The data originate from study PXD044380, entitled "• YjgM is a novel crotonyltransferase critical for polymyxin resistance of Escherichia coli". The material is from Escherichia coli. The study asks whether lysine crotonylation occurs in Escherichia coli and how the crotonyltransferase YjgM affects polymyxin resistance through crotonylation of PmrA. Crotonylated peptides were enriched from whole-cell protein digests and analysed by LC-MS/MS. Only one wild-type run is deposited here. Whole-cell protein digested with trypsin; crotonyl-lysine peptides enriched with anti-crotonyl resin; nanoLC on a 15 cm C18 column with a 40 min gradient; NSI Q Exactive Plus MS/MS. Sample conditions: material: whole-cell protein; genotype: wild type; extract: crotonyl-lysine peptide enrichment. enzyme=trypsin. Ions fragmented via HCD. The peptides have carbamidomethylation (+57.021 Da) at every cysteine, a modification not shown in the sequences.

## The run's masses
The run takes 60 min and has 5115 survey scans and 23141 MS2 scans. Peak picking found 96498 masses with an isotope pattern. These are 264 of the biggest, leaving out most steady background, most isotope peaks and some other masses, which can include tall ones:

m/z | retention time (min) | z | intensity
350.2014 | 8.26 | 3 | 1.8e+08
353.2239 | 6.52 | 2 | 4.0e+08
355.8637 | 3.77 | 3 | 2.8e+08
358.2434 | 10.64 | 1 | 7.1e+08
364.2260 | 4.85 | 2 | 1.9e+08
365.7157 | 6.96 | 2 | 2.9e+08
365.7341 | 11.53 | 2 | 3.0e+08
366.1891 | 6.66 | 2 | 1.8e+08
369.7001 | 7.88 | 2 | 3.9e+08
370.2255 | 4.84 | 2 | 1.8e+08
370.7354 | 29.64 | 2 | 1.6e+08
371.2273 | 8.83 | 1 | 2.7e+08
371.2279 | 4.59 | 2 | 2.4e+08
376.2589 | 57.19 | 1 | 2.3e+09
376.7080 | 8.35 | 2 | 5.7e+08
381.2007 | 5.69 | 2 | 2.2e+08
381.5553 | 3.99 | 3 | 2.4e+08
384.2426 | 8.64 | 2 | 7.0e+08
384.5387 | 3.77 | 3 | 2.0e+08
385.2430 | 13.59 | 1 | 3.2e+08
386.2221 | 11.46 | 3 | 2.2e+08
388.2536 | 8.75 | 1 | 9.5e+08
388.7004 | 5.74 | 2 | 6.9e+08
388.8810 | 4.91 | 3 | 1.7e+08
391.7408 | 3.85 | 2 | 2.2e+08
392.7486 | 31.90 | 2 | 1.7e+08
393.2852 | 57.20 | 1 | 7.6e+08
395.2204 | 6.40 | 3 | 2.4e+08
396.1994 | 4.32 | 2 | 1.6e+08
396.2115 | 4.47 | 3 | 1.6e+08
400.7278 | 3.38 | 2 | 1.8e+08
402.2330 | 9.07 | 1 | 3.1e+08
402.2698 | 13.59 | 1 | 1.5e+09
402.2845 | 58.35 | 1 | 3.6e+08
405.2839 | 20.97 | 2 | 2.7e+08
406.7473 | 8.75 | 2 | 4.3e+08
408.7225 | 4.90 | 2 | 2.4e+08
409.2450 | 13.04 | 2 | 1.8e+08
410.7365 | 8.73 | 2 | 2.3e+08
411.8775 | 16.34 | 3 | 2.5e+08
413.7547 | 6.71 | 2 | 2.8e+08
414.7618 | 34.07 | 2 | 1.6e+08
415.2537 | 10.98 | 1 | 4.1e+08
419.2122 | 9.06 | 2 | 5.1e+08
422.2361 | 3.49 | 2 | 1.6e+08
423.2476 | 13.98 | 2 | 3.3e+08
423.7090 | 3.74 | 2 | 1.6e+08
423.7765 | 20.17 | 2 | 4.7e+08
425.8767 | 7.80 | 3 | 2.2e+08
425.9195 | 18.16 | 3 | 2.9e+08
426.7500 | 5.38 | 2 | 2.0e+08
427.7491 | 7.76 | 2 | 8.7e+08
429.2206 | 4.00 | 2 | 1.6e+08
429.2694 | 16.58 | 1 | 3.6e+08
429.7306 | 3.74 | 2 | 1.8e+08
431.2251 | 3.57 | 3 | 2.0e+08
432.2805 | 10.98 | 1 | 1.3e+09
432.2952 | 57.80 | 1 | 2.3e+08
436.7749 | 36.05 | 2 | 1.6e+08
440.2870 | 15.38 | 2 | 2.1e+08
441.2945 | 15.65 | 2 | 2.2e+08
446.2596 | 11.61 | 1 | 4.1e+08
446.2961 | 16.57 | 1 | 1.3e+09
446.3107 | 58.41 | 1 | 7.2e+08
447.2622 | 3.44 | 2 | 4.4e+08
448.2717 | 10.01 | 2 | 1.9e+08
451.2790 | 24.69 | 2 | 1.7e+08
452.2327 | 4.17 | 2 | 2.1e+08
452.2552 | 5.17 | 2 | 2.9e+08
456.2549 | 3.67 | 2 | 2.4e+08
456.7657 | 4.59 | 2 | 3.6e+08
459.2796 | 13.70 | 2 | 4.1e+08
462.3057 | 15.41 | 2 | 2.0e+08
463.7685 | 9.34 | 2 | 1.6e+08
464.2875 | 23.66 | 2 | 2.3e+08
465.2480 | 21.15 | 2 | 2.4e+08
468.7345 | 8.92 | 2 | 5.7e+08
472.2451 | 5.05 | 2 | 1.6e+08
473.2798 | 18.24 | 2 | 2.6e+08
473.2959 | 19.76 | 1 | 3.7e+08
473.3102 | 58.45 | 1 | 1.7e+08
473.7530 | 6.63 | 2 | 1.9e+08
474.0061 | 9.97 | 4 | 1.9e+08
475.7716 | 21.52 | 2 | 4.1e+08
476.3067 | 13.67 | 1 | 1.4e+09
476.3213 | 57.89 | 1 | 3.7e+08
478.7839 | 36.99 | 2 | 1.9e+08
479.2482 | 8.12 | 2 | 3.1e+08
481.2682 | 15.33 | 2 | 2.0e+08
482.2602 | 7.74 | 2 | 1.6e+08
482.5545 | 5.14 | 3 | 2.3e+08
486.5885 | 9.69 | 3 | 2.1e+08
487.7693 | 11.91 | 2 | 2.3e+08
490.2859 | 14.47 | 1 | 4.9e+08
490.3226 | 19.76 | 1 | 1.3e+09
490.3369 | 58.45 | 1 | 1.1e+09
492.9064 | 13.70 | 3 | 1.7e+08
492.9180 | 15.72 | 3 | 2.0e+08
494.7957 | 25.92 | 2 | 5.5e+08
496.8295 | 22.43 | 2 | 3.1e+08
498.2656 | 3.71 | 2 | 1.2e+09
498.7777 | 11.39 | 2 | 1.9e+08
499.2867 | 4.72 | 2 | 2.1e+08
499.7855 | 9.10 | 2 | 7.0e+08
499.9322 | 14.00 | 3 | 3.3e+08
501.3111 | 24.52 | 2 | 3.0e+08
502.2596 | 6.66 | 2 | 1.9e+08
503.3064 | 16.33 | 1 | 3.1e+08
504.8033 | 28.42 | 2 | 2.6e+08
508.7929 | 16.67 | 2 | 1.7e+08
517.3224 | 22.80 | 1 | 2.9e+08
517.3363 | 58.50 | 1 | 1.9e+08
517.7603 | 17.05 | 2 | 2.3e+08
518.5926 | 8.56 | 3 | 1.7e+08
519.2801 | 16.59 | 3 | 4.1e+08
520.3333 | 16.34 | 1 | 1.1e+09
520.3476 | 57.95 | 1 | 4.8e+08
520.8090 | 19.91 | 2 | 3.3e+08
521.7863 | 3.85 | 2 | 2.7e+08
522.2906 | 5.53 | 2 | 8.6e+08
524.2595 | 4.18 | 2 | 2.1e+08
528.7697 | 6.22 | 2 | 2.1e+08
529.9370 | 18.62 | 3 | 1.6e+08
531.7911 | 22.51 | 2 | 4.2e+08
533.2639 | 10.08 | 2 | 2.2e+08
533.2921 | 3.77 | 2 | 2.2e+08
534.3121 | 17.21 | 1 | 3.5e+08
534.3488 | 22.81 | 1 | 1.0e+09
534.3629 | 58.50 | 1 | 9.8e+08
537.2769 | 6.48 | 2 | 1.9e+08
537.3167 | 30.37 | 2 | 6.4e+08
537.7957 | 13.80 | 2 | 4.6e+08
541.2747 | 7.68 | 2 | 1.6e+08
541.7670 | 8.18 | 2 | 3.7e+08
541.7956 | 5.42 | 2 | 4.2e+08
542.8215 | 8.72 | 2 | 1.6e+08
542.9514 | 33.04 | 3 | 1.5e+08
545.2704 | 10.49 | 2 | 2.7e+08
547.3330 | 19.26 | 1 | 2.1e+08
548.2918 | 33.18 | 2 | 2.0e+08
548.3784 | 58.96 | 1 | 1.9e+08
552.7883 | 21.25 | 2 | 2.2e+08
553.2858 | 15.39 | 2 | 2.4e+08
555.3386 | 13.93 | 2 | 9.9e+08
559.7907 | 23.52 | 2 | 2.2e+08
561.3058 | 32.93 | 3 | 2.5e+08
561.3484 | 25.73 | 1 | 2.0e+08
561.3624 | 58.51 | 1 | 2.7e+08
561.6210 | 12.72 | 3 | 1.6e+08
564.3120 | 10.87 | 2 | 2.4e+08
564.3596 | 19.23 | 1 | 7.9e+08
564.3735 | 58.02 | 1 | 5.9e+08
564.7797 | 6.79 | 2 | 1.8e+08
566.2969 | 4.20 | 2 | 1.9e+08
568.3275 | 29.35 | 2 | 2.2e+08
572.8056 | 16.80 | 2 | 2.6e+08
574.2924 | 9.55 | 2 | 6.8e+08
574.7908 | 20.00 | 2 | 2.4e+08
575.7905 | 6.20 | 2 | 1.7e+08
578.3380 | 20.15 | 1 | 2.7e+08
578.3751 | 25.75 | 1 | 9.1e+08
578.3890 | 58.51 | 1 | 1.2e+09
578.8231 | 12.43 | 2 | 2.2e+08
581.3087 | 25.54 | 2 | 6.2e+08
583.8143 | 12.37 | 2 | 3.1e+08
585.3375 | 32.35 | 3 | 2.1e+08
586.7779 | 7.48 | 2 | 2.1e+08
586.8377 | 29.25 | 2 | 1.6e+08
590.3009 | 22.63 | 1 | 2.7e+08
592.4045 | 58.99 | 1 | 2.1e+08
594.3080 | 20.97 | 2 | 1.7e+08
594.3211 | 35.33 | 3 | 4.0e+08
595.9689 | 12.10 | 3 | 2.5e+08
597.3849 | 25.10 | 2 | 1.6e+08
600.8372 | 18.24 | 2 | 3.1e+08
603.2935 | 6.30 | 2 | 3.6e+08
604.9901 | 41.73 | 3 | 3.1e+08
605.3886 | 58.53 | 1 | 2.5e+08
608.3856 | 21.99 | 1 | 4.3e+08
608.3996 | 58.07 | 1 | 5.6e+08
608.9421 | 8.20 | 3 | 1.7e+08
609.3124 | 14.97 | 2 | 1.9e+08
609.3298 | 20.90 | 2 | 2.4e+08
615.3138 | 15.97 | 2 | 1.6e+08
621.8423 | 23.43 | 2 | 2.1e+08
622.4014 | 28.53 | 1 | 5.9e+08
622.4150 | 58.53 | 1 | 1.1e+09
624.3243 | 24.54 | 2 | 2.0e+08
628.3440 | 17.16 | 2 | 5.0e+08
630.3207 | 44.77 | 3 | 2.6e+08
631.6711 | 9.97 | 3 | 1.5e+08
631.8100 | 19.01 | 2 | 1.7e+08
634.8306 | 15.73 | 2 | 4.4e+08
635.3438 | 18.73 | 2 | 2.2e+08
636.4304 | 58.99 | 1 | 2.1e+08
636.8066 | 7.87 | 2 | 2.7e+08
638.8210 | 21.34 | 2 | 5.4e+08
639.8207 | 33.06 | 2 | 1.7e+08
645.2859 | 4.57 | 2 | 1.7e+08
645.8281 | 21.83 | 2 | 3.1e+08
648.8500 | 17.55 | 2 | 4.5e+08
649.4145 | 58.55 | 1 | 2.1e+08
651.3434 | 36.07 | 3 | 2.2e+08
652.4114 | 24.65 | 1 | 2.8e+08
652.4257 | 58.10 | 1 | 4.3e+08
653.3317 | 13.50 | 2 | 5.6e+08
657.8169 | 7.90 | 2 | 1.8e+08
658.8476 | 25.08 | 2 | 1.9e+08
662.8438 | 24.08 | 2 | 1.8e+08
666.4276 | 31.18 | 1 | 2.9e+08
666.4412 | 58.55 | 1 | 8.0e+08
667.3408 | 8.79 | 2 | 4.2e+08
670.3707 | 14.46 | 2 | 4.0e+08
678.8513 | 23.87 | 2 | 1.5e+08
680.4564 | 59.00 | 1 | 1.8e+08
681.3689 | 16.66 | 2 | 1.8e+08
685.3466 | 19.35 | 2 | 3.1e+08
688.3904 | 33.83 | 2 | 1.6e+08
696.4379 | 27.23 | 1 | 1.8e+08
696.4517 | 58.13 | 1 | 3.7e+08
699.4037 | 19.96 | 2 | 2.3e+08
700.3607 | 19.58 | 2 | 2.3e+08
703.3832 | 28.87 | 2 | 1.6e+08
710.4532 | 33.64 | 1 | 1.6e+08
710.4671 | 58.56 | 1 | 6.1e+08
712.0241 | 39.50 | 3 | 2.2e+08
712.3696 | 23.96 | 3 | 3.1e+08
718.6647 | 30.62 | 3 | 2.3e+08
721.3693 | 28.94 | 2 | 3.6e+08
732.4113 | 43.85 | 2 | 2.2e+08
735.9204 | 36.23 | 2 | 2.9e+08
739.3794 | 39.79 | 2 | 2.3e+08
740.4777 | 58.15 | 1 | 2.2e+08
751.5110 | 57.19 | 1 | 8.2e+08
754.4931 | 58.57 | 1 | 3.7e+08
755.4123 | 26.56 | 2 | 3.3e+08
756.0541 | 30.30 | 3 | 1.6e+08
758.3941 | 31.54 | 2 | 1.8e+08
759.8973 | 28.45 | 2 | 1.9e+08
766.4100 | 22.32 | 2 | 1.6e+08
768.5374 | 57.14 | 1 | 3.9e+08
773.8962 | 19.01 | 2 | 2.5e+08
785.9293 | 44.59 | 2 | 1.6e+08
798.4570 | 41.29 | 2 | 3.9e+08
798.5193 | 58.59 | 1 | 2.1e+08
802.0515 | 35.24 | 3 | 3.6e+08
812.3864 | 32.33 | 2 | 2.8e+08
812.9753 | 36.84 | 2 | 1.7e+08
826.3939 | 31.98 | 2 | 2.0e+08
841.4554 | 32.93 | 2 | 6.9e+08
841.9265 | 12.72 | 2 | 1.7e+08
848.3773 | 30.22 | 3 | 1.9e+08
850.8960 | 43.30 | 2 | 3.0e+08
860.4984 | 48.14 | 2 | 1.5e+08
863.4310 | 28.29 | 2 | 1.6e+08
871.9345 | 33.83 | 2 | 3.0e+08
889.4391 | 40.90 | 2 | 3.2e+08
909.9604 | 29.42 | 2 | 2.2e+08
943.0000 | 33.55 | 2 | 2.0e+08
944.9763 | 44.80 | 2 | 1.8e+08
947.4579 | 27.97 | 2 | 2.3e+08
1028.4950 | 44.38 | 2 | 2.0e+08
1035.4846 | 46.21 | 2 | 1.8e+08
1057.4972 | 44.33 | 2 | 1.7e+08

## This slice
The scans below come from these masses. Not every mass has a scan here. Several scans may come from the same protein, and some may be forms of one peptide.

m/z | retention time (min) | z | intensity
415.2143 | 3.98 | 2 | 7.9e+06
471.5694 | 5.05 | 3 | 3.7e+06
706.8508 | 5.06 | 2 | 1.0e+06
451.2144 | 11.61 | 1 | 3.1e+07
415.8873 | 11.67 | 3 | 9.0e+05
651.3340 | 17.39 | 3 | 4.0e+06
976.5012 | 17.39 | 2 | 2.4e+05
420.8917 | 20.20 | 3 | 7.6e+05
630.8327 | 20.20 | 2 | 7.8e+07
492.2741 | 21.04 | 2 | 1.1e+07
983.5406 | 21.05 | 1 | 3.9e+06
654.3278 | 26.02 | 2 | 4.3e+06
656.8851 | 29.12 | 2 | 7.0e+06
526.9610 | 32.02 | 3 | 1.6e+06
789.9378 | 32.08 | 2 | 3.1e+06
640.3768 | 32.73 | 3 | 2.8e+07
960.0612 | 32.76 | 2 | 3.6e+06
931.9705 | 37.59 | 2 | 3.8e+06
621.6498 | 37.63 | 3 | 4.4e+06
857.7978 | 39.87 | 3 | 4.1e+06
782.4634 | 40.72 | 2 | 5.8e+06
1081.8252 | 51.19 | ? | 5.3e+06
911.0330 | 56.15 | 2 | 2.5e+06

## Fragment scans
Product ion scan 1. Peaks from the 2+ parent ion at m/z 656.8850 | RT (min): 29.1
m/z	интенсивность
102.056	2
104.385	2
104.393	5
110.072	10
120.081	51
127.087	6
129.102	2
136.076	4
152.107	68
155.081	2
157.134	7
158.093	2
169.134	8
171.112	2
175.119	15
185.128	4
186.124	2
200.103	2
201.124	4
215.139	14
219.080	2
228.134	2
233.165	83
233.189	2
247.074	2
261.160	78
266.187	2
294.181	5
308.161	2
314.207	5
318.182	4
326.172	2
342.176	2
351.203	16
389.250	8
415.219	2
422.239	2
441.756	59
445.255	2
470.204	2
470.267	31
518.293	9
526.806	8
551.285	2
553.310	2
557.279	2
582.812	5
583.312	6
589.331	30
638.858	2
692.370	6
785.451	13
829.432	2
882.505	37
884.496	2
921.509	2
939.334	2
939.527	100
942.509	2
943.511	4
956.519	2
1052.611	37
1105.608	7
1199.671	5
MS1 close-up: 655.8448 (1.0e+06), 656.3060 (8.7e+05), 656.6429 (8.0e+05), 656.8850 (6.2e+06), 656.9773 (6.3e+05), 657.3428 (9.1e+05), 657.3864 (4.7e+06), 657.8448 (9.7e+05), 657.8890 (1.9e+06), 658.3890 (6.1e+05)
ID: no confident match

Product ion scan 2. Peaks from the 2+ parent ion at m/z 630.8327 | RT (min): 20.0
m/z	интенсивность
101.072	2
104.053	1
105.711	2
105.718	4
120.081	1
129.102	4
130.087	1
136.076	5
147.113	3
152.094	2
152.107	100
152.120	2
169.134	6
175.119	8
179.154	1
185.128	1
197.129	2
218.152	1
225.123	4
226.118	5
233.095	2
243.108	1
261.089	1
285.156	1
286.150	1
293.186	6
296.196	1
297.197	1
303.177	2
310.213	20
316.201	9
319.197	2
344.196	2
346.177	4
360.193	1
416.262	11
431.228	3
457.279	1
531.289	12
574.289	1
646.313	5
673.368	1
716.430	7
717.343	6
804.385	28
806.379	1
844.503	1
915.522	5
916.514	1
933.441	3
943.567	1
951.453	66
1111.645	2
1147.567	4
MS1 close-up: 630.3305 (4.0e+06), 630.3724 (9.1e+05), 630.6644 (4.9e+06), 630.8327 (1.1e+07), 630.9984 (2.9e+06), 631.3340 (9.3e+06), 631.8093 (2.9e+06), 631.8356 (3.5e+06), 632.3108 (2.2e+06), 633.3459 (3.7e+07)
ID: IK[+68.0262]FSADDIQR (99%)
Assigned peaks:
ion	m/z
y1	175.119
y2	303.177
y3	416.262
y4	531.289
y5	646.313
y6	717.343
y7	804.385
y8	951.453
y9	1147.567
y9++	574.289
b2	310.213
b3	457.279
y2-NH3	286.150
y8-H2O	933.441
b2-NH3	293.186
internal-K[+68.0262]F-CO	316.201
internal-K[+68.0262]F	344.196
internal-K[+68.0262]FS	431.228
immonium Q	101.072
immonium F	120.081

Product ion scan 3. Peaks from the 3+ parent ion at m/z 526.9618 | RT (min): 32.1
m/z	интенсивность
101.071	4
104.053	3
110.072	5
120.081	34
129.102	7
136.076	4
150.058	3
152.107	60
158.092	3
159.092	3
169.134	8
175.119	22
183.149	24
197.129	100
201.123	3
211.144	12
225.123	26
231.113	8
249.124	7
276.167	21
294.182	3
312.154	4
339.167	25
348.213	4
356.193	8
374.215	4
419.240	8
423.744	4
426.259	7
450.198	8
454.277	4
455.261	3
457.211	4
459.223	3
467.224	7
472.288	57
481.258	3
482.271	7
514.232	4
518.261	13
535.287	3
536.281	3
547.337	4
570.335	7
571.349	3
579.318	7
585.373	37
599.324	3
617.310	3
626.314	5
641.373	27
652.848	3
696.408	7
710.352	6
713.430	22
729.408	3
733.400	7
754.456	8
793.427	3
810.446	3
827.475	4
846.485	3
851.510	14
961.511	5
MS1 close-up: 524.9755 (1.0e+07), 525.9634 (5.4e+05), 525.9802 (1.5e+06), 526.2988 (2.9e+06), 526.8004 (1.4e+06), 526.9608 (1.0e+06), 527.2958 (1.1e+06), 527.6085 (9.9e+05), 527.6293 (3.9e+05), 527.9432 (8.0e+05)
ID: PIMDGLTPIAK[+68.0262]QAR (90%)
Assigned peaks:
ion	m/z
y1	175.119
y3	374.215
y4	570.335
y5	641.373
y6	754.456
y7	851.510
y7++	426.259
b2	211.144
b4	457.211
b5	514.232
y1-NH3	158.092
b7-H2O	710.352
a2	183.149
immonium Q	101.071
immonium M	104.053

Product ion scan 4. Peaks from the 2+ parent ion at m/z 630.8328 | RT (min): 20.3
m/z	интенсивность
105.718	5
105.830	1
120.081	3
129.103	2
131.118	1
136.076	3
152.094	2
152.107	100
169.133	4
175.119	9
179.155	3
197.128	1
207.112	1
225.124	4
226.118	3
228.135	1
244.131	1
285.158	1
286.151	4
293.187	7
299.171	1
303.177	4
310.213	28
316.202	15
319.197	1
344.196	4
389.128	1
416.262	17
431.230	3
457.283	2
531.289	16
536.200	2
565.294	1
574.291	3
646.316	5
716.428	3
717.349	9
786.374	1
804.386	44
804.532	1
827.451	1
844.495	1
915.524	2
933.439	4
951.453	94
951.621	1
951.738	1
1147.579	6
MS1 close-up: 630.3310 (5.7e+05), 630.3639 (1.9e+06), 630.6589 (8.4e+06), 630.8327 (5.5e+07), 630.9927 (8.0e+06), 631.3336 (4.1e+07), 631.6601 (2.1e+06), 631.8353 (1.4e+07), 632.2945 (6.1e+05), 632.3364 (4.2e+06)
The same precursor as scan 2 and at about the same time. Shared peaks include that scan's y3, y4, y5, y6, y7, y8, y9 and y9++.
ID: IK[+68.0262]FSADDIQR (99%)
Assigned peaks:
ion	m/z
y1	175.119
y2	303.177
y3	416.262
y4	531.289
y5	646.316
y6	717.349
y7	804.386
y8	951.453
y9	1147.579
y9++	574.291
b2	310.213
b3	457.283
y2-NH3	286.151
y7-H2O	786.374
y8-H2O	933.439
b2-NH3	293.187
b5-H2O++	299.171
internal-K[+68.0262]F-CO	316.202
internal-K[+68.0262]F	344.196
internal-SADD	389.128
internal-K[+68.0262]FS	431.230
immonium F	120.081

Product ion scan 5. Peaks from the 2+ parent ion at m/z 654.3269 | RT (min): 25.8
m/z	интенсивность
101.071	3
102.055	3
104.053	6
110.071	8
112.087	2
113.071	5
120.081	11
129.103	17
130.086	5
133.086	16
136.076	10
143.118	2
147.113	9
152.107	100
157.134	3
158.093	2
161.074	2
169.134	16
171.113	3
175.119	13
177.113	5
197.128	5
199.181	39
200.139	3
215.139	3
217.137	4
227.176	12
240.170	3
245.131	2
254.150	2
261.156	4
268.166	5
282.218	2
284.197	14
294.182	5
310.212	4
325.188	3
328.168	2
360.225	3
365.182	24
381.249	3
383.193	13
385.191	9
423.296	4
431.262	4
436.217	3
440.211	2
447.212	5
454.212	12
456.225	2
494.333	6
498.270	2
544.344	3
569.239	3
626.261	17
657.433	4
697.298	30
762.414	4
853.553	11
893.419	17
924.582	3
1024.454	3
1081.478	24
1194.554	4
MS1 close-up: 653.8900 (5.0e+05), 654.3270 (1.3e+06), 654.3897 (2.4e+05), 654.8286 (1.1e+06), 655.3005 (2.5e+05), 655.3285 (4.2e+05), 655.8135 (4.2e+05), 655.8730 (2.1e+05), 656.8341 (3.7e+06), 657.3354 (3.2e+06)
ID: ILGMK[+68.0262]AGDCFK (99%)
Assigned peaks:
ion	m/z
y1	147.113
y2	294.182
y3	454.212
y4	569.239
y5	626.261
y6	697.298
y7	893.419
y7++	447.212
y8	1024.454
y9	1081.478
b2	227.176
b3	284.197
y1-H2O	129.103
y1-NH3	130.086
a2	199.181
internal-K[+68.0262]AG	325.188
internal-GMK[+68.0262]	385.191
internal-K[+68.0262]AGD	440.211
internal-GMK[+68.0262]A	456.225
immonium M	104.053
immonium F	120.081

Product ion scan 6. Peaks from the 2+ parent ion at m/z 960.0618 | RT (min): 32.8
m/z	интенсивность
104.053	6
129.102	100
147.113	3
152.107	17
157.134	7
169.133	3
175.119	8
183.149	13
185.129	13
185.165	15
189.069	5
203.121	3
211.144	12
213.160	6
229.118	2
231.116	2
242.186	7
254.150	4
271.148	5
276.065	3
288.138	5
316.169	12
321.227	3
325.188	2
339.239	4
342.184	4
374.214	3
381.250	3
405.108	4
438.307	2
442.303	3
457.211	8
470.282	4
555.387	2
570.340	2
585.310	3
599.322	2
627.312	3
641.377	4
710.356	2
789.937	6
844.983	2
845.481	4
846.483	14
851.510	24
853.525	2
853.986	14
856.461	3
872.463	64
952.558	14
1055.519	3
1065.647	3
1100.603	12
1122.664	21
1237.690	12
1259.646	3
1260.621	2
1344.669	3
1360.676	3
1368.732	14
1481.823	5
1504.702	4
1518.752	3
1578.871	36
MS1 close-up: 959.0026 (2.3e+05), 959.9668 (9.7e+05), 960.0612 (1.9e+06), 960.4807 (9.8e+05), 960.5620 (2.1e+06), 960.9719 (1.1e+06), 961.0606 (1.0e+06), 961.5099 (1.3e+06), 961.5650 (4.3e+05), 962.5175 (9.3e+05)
Relative to scan 3, the neutral mass is about 340.25 Da heavier. Shared peaks include scan 3's y1, y3, y4, y5 and y7.
ID: VIKPIMDGLTPIAK[+68.0262]QAR (99%)
Assigned peaks:
ion	m/z
y1	175.119
y3	374.214
y4	570.340
y5	641.377
y7	851.510
y8	952.558
y9	1065.647
y10	1122.664
y11	1237.690
y12	1368.732
y13	1481.823
y14	1578.871
y14++	789.937
y15++	853.986
b2	213.160
b4	438.307
y15-H2O++	844.983
a2	185.165
internal-IKP	339.239
internal-PIM	342.184
internal-IAK[+68.0262]	381.250
internal-PIMD	457.211
internal-KPIM	470.282
immonium M	104.053
y15-H2O++ isotope	845.481

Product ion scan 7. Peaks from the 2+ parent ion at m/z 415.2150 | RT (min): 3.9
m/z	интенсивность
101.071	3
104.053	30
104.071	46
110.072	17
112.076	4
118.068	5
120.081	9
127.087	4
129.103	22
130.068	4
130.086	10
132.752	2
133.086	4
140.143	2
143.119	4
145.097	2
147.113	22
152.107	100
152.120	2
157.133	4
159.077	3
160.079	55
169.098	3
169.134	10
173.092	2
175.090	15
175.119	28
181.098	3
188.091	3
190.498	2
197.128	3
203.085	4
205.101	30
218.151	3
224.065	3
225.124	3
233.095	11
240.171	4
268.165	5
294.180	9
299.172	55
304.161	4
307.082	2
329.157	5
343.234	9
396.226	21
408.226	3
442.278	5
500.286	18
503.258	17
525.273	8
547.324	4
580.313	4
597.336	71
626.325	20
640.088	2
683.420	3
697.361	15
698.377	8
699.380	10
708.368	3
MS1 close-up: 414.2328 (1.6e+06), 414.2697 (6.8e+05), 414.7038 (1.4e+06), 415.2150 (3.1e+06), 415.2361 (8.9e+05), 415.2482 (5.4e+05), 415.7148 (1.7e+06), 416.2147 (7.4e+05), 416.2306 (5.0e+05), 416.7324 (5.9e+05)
ID: no reliable match

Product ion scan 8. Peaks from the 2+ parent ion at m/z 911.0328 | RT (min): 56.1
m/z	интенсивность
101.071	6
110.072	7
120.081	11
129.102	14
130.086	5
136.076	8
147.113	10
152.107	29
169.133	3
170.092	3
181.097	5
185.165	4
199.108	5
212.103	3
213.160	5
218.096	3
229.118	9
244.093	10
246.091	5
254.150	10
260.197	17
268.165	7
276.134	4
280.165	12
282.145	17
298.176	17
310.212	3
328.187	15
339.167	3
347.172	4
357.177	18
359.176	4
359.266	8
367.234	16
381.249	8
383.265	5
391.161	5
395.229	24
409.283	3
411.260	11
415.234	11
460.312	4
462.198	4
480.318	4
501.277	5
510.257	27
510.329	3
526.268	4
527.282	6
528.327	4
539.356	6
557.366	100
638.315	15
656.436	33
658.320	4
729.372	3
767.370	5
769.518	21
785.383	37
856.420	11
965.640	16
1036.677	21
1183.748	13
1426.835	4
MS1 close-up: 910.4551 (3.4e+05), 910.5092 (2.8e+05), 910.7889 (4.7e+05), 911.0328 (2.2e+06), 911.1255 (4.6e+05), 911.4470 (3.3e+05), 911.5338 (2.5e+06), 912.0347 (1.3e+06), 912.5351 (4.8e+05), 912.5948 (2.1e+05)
ID: [-17.0265]-QAVLDQFAK[+68.0262]IVPTVLK (99%)
Assigned peaks:
ion	m/z
y1	147.113
y2	260.197
y3	359.266
y4	460.312
y5	557.366
y6	656.436
y7	769.518
y8	965.640
y9	1036.677
y10	1183.748
y12	1426.835
b3	282.145
b4	395.229
b5	510.257
b6	638.315
b7	785.383
b8	856.420
y1-H2O	129.102
y1-NH3	130.086
y5-H2O	539.356
y9-NH3++	510.329
b7-H2O	767.370
a3	254.150
a4	367.234
internal-PT-H2O	181.097
internal-VL-CO	185.165
internal-PT	199.108
internal-VL	213.160
internal-LD	229.118
internal-DQ	244.093
internal-AK[+68.0262]	268.165
internal-QF	276.134
internal-VPT-H2O	280.165
internal-VPT	298.176
internal-K[+68.0262]I	310.212
internal-VLD	328.187
internal-QFA	347.172
internal-LDQ	357.177
internal-AK[+68.0262]I	381.249
internal-DQF	391.161
internal-K[+68.0262]IV	409.283
internal-IVPT	411.260
internal-FAK[+68.0262]	415.234
internal-DQFA	462.198
internal-AK[+68.0262]IV	480.318
immonium Q	101.071
immonium F	120.081

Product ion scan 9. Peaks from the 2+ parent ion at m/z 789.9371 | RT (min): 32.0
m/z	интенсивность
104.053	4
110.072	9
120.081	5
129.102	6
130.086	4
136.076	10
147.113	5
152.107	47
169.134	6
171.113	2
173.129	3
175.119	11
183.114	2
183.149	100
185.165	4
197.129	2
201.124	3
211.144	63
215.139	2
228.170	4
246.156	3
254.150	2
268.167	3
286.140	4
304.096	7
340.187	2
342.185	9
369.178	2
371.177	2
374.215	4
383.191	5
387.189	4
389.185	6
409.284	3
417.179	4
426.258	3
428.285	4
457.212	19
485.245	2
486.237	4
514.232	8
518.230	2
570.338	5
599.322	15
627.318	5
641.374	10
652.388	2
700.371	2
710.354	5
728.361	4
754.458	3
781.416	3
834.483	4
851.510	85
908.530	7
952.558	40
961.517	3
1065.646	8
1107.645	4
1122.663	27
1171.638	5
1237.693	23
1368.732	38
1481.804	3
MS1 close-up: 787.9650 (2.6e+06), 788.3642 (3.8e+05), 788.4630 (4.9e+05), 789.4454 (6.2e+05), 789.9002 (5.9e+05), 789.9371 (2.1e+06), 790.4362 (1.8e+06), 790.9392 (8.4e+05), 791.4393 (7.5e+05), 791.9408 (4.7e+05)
The same neutral mass as scan 3, in a different charge state and at about the same time. The peaks in common include that scan's b5, y1, y3, y4, y5, y6, y7 and y7++.
ID: PIMDGLTPIAK[+68.0262]QAR (90%)
Assigned peaks:
ion	m/z
y1	175.119
y2	246.156
y3	374.215
y4	570.338
y5	641.374
y6	754.458
y7	851.510
y7++	426.258
y8	952.558
y9	1065.646
y10	1122.663
y11	1237.693
y12	1368.732
y13	1481.804
b2	211.144
b3	342.185
b4	457.212
b5	514.232
b6	627.318
b7	728.361
y7-NH3	834.483
b7-H2O	710.354
a2	183.149
a5	486.237
a6	599.322
a7	700.371
internal-GL	171.113
internal-LT-H2O	197.129
internal-LT	215.139
internal-AK[+68.0262]	268.167
internal-DGL	286.140
internal-MDG	304.096
internal-DGLT	387.189
internal-IMDG	417.179
immonium M	104.053

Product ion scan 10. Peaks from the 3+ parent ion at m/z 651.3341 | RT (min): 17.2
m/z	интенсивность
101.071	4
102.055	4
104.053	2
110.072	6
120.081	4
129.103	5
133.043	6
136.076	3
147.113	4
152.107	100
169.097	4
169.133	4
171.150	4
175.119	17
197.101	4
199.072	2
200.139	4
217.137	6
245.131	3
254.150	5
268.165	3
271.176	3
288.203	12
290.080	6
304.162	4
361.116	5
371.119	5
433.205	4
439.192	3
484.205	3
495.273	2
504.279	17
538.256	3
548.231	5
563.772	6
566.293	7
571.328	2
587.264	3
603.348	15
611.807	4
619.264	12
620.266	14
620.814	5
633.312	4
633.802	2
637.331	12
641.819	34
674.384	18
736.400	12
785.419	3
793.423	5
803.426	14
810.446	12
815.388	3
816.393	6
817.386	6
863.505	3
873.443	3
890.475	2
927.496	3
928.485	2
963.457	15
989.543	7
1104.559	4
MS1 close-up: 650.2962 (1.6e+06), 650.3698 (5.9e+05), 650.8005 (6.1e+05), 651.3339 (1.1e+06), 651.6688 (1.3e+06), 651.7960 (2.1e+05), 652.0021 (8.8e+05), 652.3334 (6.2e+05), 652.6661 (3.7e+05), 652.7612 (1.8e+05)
ID: VVTHEAVGK[+68.0262]CEAVSEIR (99%)
Assigned peaks:
ion	m/z
y1	175.119
y2	288.203
y4	504.279
y5	603.348
y6	674.384
y7	803.426
y8	963.457
b5	566.293
b6	637.331
b7	736.400
b8	793.423
b9	989.543
b9++	495.273
y2-NH3	271.176
y7-H2O	785.419
a2	171.150
internal-CEA	361.116
internal-THEA	439.192
immonium E	102.055
immonium H	110.072
immonium C(cam)	133.043

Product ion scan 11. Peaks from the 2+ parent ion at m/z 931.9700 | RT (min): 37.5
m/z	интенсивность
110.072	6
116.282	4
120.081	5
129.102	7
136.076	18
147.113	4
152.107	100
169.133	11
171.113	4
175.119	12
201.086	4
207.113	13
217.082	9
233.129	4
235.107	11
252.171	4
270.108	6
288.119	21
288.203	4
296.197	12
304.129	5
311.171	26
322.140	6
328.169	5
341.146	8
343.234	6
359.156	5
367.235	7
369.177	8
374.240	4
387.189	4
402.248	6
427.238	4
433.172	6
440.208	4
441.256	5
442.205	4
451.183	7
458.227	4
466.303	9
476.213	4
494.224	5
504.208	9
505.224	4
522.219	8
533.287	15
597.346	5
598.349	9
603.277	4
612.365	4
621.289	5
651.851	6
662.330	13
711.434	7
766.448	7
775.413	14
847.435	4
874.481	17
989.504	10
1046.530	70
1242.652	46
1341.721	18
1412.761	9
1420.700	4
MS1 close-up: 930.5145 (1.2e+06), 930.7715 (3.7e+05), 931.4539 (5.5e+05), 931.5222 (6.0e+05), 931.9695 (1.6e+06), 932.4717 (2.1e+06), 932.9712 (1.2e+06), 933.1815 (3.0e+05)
ID: AYSEAVK[+68.0262]GDVLEMNIR (99%)
Assigned peaks:
ion	m/z
y1	175.119
y2	288.203
y3	402.248
y4	533.287
y5	662.330
y6	775.413
y7	874.481
y8	989.504
y9	1046.530
y10	1242.652
y11	1341.721
y12	1412.761
b2	235.107
b3	322.140
b4	451.183
b5	522.219
b6	621.289
b3-H2O	304.129
b4-H2O	433.172
b5-H2O	504.208
b6-H2O	603.277
a2	207.113
a5	494.224
internal-AV	171.113
internal-EA	201.086
internal-SE	217.082
internal-SEA-H2O	270.108
internal-SEA	288.119
internal-VK[+68.0262]	296.197
internal-AVK[+68.0262]	367.235
internal-K[+68.0262]GD	369.177
internal-SEAV	387.189
immonium Y	136.076

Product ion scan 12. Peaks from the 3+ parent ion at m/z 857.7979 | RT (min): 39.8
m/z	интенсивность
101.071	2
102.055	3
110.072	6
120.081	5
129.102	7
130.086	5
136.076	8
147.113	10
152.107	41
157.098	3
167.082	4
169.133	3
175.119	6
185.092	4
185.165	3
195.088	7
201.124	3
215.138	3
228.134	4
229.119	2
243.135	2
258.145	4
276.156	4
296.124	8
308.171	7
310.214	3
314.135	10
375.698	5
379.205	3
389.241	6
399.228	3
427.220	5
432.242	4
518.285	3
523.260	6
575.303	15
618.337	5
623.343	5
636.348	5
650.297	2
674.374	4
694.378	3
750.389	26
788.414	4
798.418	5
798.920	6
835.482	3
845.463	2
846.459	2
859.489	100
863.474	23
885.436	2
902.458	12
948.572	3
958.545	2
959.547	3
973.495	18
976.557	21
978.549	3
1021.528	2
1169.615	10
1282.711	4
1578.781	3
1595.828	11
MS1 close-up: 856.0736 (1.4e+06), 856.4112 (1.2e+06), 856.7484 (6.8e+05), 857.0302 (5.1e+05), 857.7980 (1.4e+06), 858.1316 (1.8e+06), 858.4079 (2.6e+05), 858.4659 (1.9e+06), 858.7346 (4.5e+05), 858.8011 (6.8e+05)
ID: GHIAGSINLLPSEIK[+68.0262]ANNVGELEK (99%)
Assigned peaks:
ion	m/z
y1	147.113
y2	276.156
y3	389.241
y4	518.285
y5	575.303
y6	674.374
y7	788.414
y8	902.458
y9	973.495
y10	1169.615
y11	1282.711
y14	1595.828
y14++	798.418
b2	195.088
b3	308.171
b4	379.205
b6	523.260
b7	636.348
b8	750.389
b8++	375.698
b9	863.474
b9++	432.242
b10	976.557
y1-H2O	129.102
y1-NH3	130.086
y2-H2O	258.145
y8-NH3	885.436
b7-H2O	618.337
b9-H2O	845.463
b10-H2O	958.545
a9	835.482
internal-VG	157.098
internal-PS-H2O	167.082
internal-PS	185.092
internal-SI	201.124
internal-EI-CO	215.138
internal-IN	228.134
internal-EI	243.135
internal-PSE-H2O	296.124
internal-IK[+68.0262]	310.214
internal-PSE	314.135
internal-LPSE	427.220
internal-PSEIK[+68.0262]	623.343
internal-PSEIK[+68.0262]A	694.378
immonium E	102.055
immonium H	110.072
y14++ isotope	798.920
b9-H2O isotope	846.459

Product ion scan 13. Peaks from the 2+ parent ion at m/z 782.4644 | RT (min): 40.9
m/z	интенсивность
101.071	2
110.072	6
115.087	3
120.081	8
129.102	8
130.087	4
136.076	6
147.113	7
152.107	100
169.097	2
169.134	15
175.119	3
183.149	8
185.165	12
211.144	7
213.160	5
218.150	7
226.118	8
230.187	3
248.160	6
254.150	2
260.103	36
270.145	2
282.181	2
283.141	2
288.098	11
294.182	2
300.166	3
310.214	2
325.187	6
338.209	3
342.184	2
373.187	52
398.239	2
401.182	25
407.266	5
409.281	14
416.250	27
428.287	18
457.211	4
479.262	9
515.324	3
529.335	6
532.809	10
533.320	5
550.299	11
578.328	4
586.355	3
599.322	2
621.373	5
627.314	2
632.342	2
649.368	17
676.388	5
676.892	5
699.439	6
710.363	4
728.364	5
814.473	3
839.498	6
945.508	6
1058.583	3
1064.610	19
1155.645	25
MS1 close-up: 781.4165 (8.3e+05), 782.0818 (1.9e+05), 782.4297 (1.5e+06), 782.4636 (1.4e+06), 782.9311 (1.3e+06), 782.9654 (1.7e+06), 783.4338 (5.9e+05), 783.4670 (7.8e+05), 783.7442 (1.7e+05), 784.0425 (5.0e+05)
ID: VIK[+68.0262]PIMDGLTPIAK (99%)
Assigned peaks:
ion	m/z
y1	147.113
y2	218.150
y4	428.287
y5	529.335
y7	699.439
y8	814.473
y9	945.508
y10	1058.583
y11	1155.645
y11++	578.328
y12++	676.388
b2	213.160
b3	409.281
y1-H2O	129.102
y1-NH3	130.087
a2	185.165
internal-PIA	282.181
internal-PIM	342.184
internal-IK[+68.0262]P	407.266
internal-PIMD	457.211
internal-PIMDGL	627.314
y12++ isotope	676.892

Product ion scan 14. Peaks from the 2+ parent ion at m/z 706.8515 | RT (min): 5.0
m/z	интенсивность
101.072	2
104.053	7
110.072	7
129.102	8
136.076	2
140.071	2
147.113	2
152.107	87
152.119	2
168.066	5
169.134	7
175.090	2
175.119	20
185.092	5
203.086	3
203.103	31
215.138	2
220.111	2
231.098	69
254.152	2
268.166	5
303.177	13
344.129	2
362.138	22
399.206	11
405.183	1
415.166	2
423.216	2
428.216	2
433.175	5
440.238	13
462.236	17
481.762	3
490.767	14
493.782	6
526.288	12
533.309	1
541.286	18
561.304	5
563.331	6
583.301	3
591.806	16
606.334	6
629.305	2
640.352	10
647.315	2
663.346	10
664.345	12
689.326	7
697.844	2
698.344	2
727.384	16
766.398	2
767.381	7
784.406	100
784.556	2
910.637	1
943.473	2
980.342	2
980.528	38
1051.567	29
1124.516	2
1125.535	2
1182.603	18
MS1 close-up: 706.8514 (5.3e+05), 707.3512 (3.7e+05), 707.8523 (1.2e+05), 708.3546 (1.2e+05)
ID: TEMAK[+68.0262]GSVTHQR (99%)
Assigned peaks:
ion	m/z
y1	175.119
y2	303.177
y3	440.238
y4	541.286
y5	640.352
y6	727.384
y7	784.406
y8	980.528
y8++	490.767
y9	1051.567
y9++	526.288
y10	1182.603
y10++	591.806
b2	231.098
b3	362.138
b4	433.175
y7-H2O	766.398
y7-NH3	767.381
y8-H2O++	481.762
b3-H2O	344.129
b4-H2O	415.166
a2	203.103
a4	405.183
prec-H2O++	697.844
prec-NH3++	698.344
internal-MA-CO	175.090
internal-MA	203.086
internal-K[+68.0262]G	254.152
internal-AK[+68.0262]	268.166
internal-MAK[+68.0262]	399.206
immonium Q	101.072
immonium M	104.053
immonium H	110.072

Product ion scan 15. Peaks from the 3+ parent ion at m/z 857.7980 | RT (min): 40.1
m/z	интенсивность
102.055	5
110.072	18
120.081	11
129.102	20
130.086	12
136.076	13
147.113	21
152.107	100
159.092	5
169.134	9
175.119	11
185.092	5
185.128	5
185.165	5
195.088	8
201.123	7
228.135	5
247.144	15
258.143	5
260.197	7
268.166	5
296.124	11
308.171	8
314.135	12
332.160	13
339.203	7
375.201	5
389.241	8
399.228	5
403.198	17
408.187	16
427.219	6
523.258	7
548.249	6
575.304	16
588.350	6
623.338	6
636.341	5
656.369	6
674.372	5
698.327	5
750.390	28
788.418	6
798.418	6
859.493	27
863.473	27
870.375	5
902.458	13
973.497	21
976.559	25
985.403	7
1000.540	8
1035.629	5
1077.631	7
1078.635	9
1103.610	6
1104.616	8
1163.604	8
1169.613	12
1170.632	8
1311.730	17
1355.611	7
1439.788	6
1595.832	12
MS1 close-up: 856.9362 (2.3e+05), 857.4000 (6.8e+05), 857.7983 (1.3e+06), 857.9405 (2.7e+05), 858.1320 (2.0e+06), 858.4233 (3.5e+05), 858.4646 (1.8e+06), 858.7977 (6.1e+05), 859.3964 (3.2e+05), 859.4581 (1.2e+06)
The same precursor as scan 12 and at about the same time. The peaks in common include scan 12's y5, y6, y7, y8, y9, y10, y14 and y14++.
ID: GHIAGSINLLPSEIK[+68.0262]ANNVGELEK (99%)
Assigned peaks:
ion	m/z
y1	147.113
y3	389.241
y5	575.304
y6	674.372
y7	788.418
y8	902.458
y9	973.497
y10	1169.613
y14	1595.832
y14++	798.418
b2	195.088
b3	308.171
b6	523.258
b7	636.341
b8	750.390
b9	863.473
b10	976.559
y1-H2O	129.102
y1-NH3	130.086
y2-H2O	258.143
internal-PSE-H2O	296.124
internal-PSE	314.135
internal-LPSE	427.219
internal-PSEIK[+68.0262]	623.338
immonium E	102.055
immonium H	110.072

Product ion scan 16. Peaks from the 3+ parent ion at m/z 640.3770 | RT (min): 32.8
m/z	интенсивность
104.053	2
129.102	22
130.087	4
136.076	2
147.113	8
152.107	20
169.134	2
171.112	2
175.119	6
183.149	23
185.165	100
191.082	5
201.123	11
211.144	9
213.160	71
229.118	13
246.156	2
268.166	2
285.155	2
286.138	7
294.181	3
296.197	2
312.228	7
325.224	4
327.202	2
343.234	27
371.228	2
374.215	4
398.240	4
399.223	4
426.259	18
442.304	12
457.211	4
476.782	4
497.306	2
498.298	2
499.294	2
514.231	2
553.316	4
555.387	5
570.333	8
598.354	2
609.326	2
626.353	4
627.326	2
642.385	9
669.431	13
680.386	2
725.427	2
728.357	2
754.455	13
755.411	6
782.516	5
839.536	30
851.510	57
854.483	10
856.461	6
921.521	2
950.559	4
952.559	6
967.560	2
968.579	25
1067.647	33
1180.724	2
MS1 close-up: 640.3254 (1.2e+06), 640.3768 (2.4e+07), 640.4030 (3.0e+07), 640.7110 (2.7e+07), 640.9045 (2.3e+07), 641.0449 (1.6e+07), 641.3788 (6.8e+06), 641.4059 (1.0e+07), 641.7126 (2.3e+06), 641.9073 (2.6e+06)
The same neutral mass as scan 6, at another charge and at about the same time. Recurring here: scan 6's b2, y1, y3, y4, y7 and y8.
ID: VIKPIMDGLTPIAK[+68.0262]QAR (99%)
Assigned peaks:
ion	m/z
y1	175.119
y2	246.156
y3	374.215
y4	570.333
y6	754.455
y7	851.510
y7++	426.259
y8	952.559
y8++	476.782
b2	213.160
b8	854.483
b9	967.560
b4-NH3++	211.144
a2	185.165
internal-GL	171.112
internal-AK[+68.0262]	268.166
internal-DGL	286.138
internal-PIMD	457.211
internal-PIMDG	514.231
immonium M	104.053

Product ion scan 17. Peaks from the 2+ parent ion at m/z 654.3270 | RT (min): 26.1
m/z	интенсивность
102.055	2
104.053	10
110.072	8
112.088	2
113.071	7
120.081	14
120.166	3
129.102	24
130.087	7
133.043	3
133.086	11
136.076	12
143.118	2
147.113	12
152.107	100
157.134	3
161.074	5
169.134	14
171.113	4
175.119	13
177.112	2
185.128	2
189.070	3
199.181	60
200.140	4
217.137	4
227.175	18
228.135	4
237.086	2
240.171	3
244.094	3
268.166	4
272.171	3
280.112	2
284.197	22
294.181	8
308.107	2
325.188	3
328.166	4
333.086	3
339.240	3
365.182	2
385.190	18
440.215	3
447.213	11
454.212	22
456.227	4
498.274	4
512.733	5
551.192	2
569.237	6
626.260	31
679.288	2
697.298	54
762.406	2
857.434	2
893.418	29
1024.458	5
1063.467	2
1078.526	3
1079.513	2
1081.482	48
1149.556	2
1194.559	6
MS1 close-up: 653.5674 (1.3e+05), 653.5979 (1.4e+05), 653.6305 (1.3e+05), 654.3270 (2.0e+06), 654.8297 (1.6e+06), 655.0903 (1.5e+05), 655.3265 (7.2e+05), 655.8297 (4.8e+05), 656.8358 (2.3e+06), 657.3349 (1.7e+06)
The same precursor as scan 5 and at about the same time. Recurring here: that scan's y3, y4, y5, y6, y7, y7++, y8 and y9.
ID: ILGMK[+68.0262]AGDCFK (99%)
Assigned peaks:
ion	m/z
y1	147.113
y2	294.181
y3	454.212
y4	569.237
y5	626.260
y6	697.298
y7	893.418
y7++	447.213
y8	1024.458
y8++	512.733
y9	1081.482
y10	1194.559
b2	227.175
b3	284.197
y1-H2O	129.102
y1-NH3	130.087
y6-H2O	679.288
y9-H2O	1063.467
a2	199.181
internal-LG-CO	143.118
internal-GM-CO	161.074
internal-LG	171.113
internal-GM	189.070
internal-K[+68.0262]A-CO	240.171
internal-AGD	244.094
internal-K[+68.0262]A	268.166
internal-CF-CO	280.112
internal-CF	308.107
internal-K[+68.0262]AG	325.188
internal-MK[+68.0262]	328.166
internal-GDC	333.086
internal-GMK[+68.0262]	385.190
internal-K[+68.0262]AGD	440.215
internal-GMK[+68.0262]A	456.227
internal-LGMK[+68.0262]	498.274
immonium M	104.053
immonium F	120.081
immonium C(cam)	133.043

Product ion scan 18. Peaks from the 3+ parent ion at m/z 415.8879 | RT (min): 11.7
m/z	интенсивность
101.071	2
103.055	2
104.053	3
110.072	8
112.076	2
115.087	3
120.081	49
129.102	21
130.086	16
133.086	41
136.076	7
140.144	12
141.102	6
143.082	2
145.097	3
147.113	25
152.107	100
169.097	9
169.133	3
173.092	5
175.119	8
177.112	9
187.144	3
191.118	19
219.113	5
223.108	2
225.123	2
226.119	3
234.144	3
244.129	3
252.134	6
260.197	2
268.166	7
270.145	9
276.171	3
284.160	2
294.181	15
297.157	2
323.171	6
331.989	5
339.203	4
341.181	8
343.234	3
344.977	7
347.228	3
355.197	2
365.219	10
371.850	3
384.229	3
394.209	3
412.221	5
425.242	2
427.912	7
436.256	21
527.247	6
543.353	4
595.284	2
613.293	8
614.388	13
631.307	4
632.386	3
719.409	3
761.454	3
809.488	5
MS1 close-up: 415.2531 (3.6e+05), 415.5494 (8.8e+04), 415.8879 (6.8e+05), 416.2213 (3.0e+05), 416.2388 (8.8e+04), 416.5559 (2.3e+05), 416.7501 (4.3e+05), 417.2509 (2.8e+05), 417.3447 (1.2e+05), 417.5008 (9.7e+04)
ID: unassigned

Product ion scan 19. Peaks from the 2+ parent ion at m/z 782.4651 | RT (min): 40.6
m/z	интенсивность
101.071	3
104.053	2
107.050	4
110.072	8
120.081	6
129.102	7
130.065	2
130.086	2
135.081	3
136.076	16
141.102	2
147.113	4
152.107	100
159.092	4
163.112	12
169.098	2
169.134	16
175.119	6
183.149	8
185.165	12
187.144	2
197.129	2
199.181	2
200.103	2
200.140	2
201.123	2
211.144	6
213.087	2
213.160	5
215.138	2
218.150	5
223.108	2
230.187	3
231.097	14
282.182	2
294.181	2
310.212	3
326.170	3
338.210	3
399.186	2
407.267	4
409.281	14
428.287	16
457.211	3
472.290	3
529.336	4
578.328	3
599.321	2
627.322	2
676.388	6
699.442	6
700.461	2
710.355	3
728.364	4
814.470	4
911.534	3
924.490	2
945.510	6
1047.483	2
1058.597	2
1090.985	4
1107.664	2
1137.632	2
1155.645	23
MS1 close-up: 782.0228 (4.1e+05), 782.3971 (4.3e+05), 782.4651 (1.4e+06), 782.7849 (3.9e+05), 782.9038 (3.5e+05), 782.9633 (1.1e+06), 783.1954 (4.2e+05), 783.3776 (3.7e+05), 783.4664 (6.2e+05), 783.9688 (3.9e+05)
Same precursor as scan 13 and at about the same time. The peaks in common include that scan's y5, y7, y8, y9, y10, y11, y11++ and y12++.
ID: VIK[+68.0262]PIMDGLTPIAK (99%)
Assigned peaks:
ion	m/z
y1	147.113
y2	218.150
y4	428.287
y5	529.336
y7	699.442
y8	814.470
y9	945.510
y10	1058.597
y11	1155.645
y11++	578.328
y12++	676.388
b2	213.160
b3	409.281
y1-H2O	129.102
y1-NH3	130.086
y2-H2O	200.140
y2-NH3	201.123
y11-H2O	1137.632
a2	185.165
internal-PIA	282.182
internal-IK[+68.0262]P	407.267
internal-PIMD	457.211
internal-PIMDGL	627.322
immonium M	104.053

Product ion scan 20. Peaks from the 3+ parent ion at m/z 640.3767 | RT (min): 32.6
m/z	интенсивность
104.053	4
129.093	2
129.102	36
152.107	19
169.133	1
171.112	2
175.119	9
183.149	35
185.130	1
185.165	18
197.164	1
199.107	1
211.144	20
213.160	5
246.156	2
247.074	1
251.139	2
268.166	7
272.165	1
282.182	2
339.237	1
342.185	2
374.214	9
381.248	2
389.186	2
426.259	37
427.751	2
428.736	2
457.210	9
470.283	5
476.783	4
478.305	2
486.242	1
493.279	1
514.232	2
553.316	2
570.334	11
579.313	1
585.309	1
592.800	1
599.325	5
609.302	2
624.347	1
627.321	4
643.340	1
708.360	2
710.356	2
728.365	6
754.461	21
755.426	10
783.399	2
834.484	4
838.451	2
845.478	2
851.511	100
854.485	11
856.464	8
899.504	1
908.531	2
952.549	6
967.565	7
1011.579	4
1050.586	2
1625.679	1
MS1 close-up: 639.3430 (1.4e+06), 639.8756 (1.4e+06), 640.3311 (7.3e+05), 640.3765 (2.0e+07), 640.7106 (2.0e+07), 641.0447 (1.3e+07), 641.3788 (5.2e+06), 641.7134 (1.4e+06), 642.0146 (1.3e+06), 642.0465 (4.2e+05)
The same neutral mass as scan 6, in a different charge state and at about the same time. Recurring here: that scan's b2, y1, y3, y4 and y7.
ID: VIKPIMDGLTPIAK[+68.0262]QAR (99%)
Assigned peaks:
ion	m/z
y1	175.119
y2	246.156
y3	374.214
y4	570.334
y6	754.461
y7	851.511
y7++	426.259
y8++	476.783
b2	213.160
b8	854.485
b9	967.565
y5-NH3	624.347
y7-NH3	834.484
y15-NH3++	845.478
b4-NH3++	211.144
a2	185.165
internal-GL	171.112
internal-IA	185.130
internal-TP	199.107
internal-MD	247.074
internal-AK[+68.0262]	268.166
internal-PIA	282.182
internal-IKP	339.237
internal-PIM	342.185
internal-IAK[+68.0262]	381.248
internal-PIMD	457.210
internal-KPIM	470.283
internal-PIAK[+68.0262]	478.305
internal-PIMDG	514.232
internal-PIMDGL	627.321
immonium M	104.053

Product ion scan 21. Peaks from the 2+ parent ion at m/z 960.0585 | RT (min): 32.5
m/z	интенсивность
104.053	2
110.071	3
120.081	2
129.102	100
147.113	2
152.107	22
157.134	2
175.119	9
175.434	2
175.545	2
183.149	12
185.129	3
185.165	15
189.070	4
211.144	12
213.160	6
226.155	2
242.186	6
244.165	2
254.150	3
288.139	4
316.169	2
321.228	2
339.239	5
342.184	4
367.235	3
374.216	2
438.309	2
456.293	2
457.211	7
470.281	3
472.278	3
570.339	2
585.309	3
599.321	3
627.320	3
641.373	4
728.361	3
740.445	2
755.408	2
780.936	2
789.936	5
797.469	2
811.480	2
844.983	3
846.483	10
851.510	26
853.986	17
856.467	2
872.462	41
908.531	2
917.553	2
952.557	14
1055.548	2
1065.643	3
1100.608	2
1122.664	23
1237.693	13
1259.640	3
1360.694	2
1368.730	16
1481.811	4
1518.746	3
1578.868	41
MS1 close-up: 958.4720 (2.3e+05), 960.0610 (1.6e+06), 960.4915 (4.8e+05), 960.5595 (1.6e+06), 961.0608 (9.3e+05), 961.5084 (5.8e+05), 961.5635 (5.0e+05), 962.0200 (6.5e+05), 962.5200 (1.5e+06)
The same neutral mass as scan 20, at another charge and at about the same time. Shared peaks include scan 20's b2, y1, y3, y4 and y7.
ID: VIKPIMDGLTPIAK[+68.0262]QAR (99%)
Assigned peaks:
ion	m/z
y1	175.119
y3	374.216
y4	570.339
y5	641.373
y7	851.510
y8	952.557
y9	1065.643
y10	1122.664
y11	1237.693
y12	1368.730
y13	1481.811
y14	1578.868
y14++	789.936
y15++	853.986
b2	213.160
b4	438.309
y14-H2O++	780.936
y15-H2O++	844.983
a2	185.165
internal-IA-CO	157.134
internal-PI-CO	183.149
internal-IA	185.129
internal-PI	211.144
internal-KP	226.155
internal-IK	242.186
internal-IKP	339.239
internal-PIM	342.184
internal-PIMD	457.211
internal-KPIM	470.281
internal-PIMDGL	627.320
immonium M	104.053

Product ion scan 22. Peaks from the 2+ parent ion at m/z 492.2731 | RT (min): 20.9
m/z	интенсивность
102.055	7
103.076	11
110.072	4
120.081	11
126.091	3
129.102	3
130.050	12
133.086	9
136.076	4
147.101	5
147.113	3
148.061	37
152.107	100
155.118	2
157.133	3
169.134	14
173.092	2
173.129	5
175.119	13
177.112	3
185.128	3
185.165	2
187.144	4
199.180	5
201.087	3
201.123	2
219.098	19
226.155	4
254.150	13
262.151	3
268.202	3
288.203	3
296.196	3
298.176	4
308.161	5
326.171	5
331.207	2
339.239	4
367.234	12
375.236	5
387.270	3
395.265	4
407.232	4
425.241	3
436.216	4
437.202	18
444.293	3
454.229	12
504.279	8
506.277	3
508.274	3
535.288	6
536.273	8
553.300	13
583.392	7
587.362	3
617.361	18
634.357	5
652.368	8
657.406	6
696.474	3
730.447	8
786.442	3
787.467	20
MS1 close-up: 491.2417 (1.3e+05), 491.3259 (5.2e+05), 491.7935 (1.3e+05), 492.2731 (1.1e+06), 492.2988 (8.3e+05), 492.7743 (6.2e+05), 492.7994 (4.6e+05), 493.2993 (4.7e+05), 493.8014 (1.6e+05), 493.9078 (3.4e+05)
ID: QEK[+68.0262]VVLAE (90%)
Assigned peaks:
ion	m/z
y1	148.061
y2	219.098
b3	454.229
b4	553.300
b5	652.368
y1-H2O	130.050
y2-H2O	201.087
b3-H2O	436.216
b3-NH3	437.202
b4-H2O	535.288
b4-NH3	536.273
b5-H2O	634.357
internal-K[+68.0262]VV	395.265
internal-EK[+68.0262]V-H2O	407.232
internal-EK[+68.0262]V	425.241
immonium E	102.055

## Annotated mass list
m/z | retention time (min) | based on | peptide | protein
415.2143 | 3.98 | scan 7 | unlabelled | -
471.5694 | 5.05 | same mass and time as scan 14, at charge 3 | TEMAK[+68.0262]GSVTHQR | proXp-y
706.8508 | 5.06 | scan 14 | TEMAK[+68.0262]GSVTHQR | proXp-y
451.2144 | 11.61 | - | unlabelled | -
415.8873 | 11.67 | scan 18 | unlabelled | -
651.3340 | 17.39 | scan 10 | VVTHEAVGK[+68.0262]CEAVSEIR | proXp-y
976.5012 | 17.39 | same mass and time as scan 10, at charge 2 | VVTHEAVGK[+68.0262]CEAVSEIR | proXp-y
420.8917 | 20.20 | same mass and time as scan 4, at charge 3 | IK[+68.0262]FSADDIQR | gatC
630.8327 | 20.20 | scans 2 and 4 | IK[+68.0262]FSADDIQR | gatC
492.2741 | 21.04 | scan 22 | QEK[+68.0262]VVLAE | gatC
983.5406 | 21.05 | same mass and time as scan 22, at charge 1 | QEK[+68.0262]VVLAE | gatC
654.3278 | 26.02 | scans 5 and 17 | ILGMK[+68.0262]AGDCFK | gatC
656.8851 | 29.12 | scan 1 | unlabelled | -
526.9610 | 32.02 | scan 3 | PIMDGLTPIAK[+68.0262]QAR | gatC
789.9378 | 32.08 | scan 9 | PIMDGLTPIAK[+68.0262]QAR | gatC
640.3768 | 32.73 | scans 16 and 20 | VIKPIMDGLTPIAK[+68.0262]QAR | gatC
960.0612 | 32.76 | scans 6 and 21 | VIKPIMDGLTPIAK[+68.0262]QAR | gatC
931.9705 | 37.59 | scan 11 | AYSEAVK[+68.0262]GDVLEMNIR | ygiN
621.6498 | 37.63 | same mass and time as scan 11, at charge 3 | AYSEAVK[+68.0262]GDVLEMNIR | ygiN
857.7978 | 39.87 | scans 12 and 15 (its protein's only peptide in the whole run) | GHIAGSINLLPSEIK[+68.0262]ANNVGELEK | yibN (rests on one peptide)
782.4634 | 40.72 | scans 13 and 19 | VIK[+68.0262]PIMDGLTPIAK | gatC
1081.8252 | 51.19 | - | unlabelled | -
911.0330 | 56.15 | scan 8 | [-17.0265]-QAVLDQFAK[+68.0262]IVPTVLK | ygiN

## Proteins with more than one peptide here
- Scans 2, 3, 4, 5, 6, 9, 13, 16, 17, 19, 20, 21 and 22: 6 peptides of PTS system galactitol-specific EIIC component (gatC, P69832). These scans cover residues 28-38, 207-216, 263-279 and 444-451 of its 451 residues.
- Scans 8 and 11: 2 peptides of Probable quinol monooxygenase YgiN (ygiN, P0ADU3). These scans cover residues 18-33 and 83-98 of its 104 residues.
- Scans 10 and 14: 2 peptides of Multifunctional Ser/Thr-tRNA deacylase ProXp-y (proXp-y, P64484). These scans cover residues 2-13 and 27-43 of its 167 residues.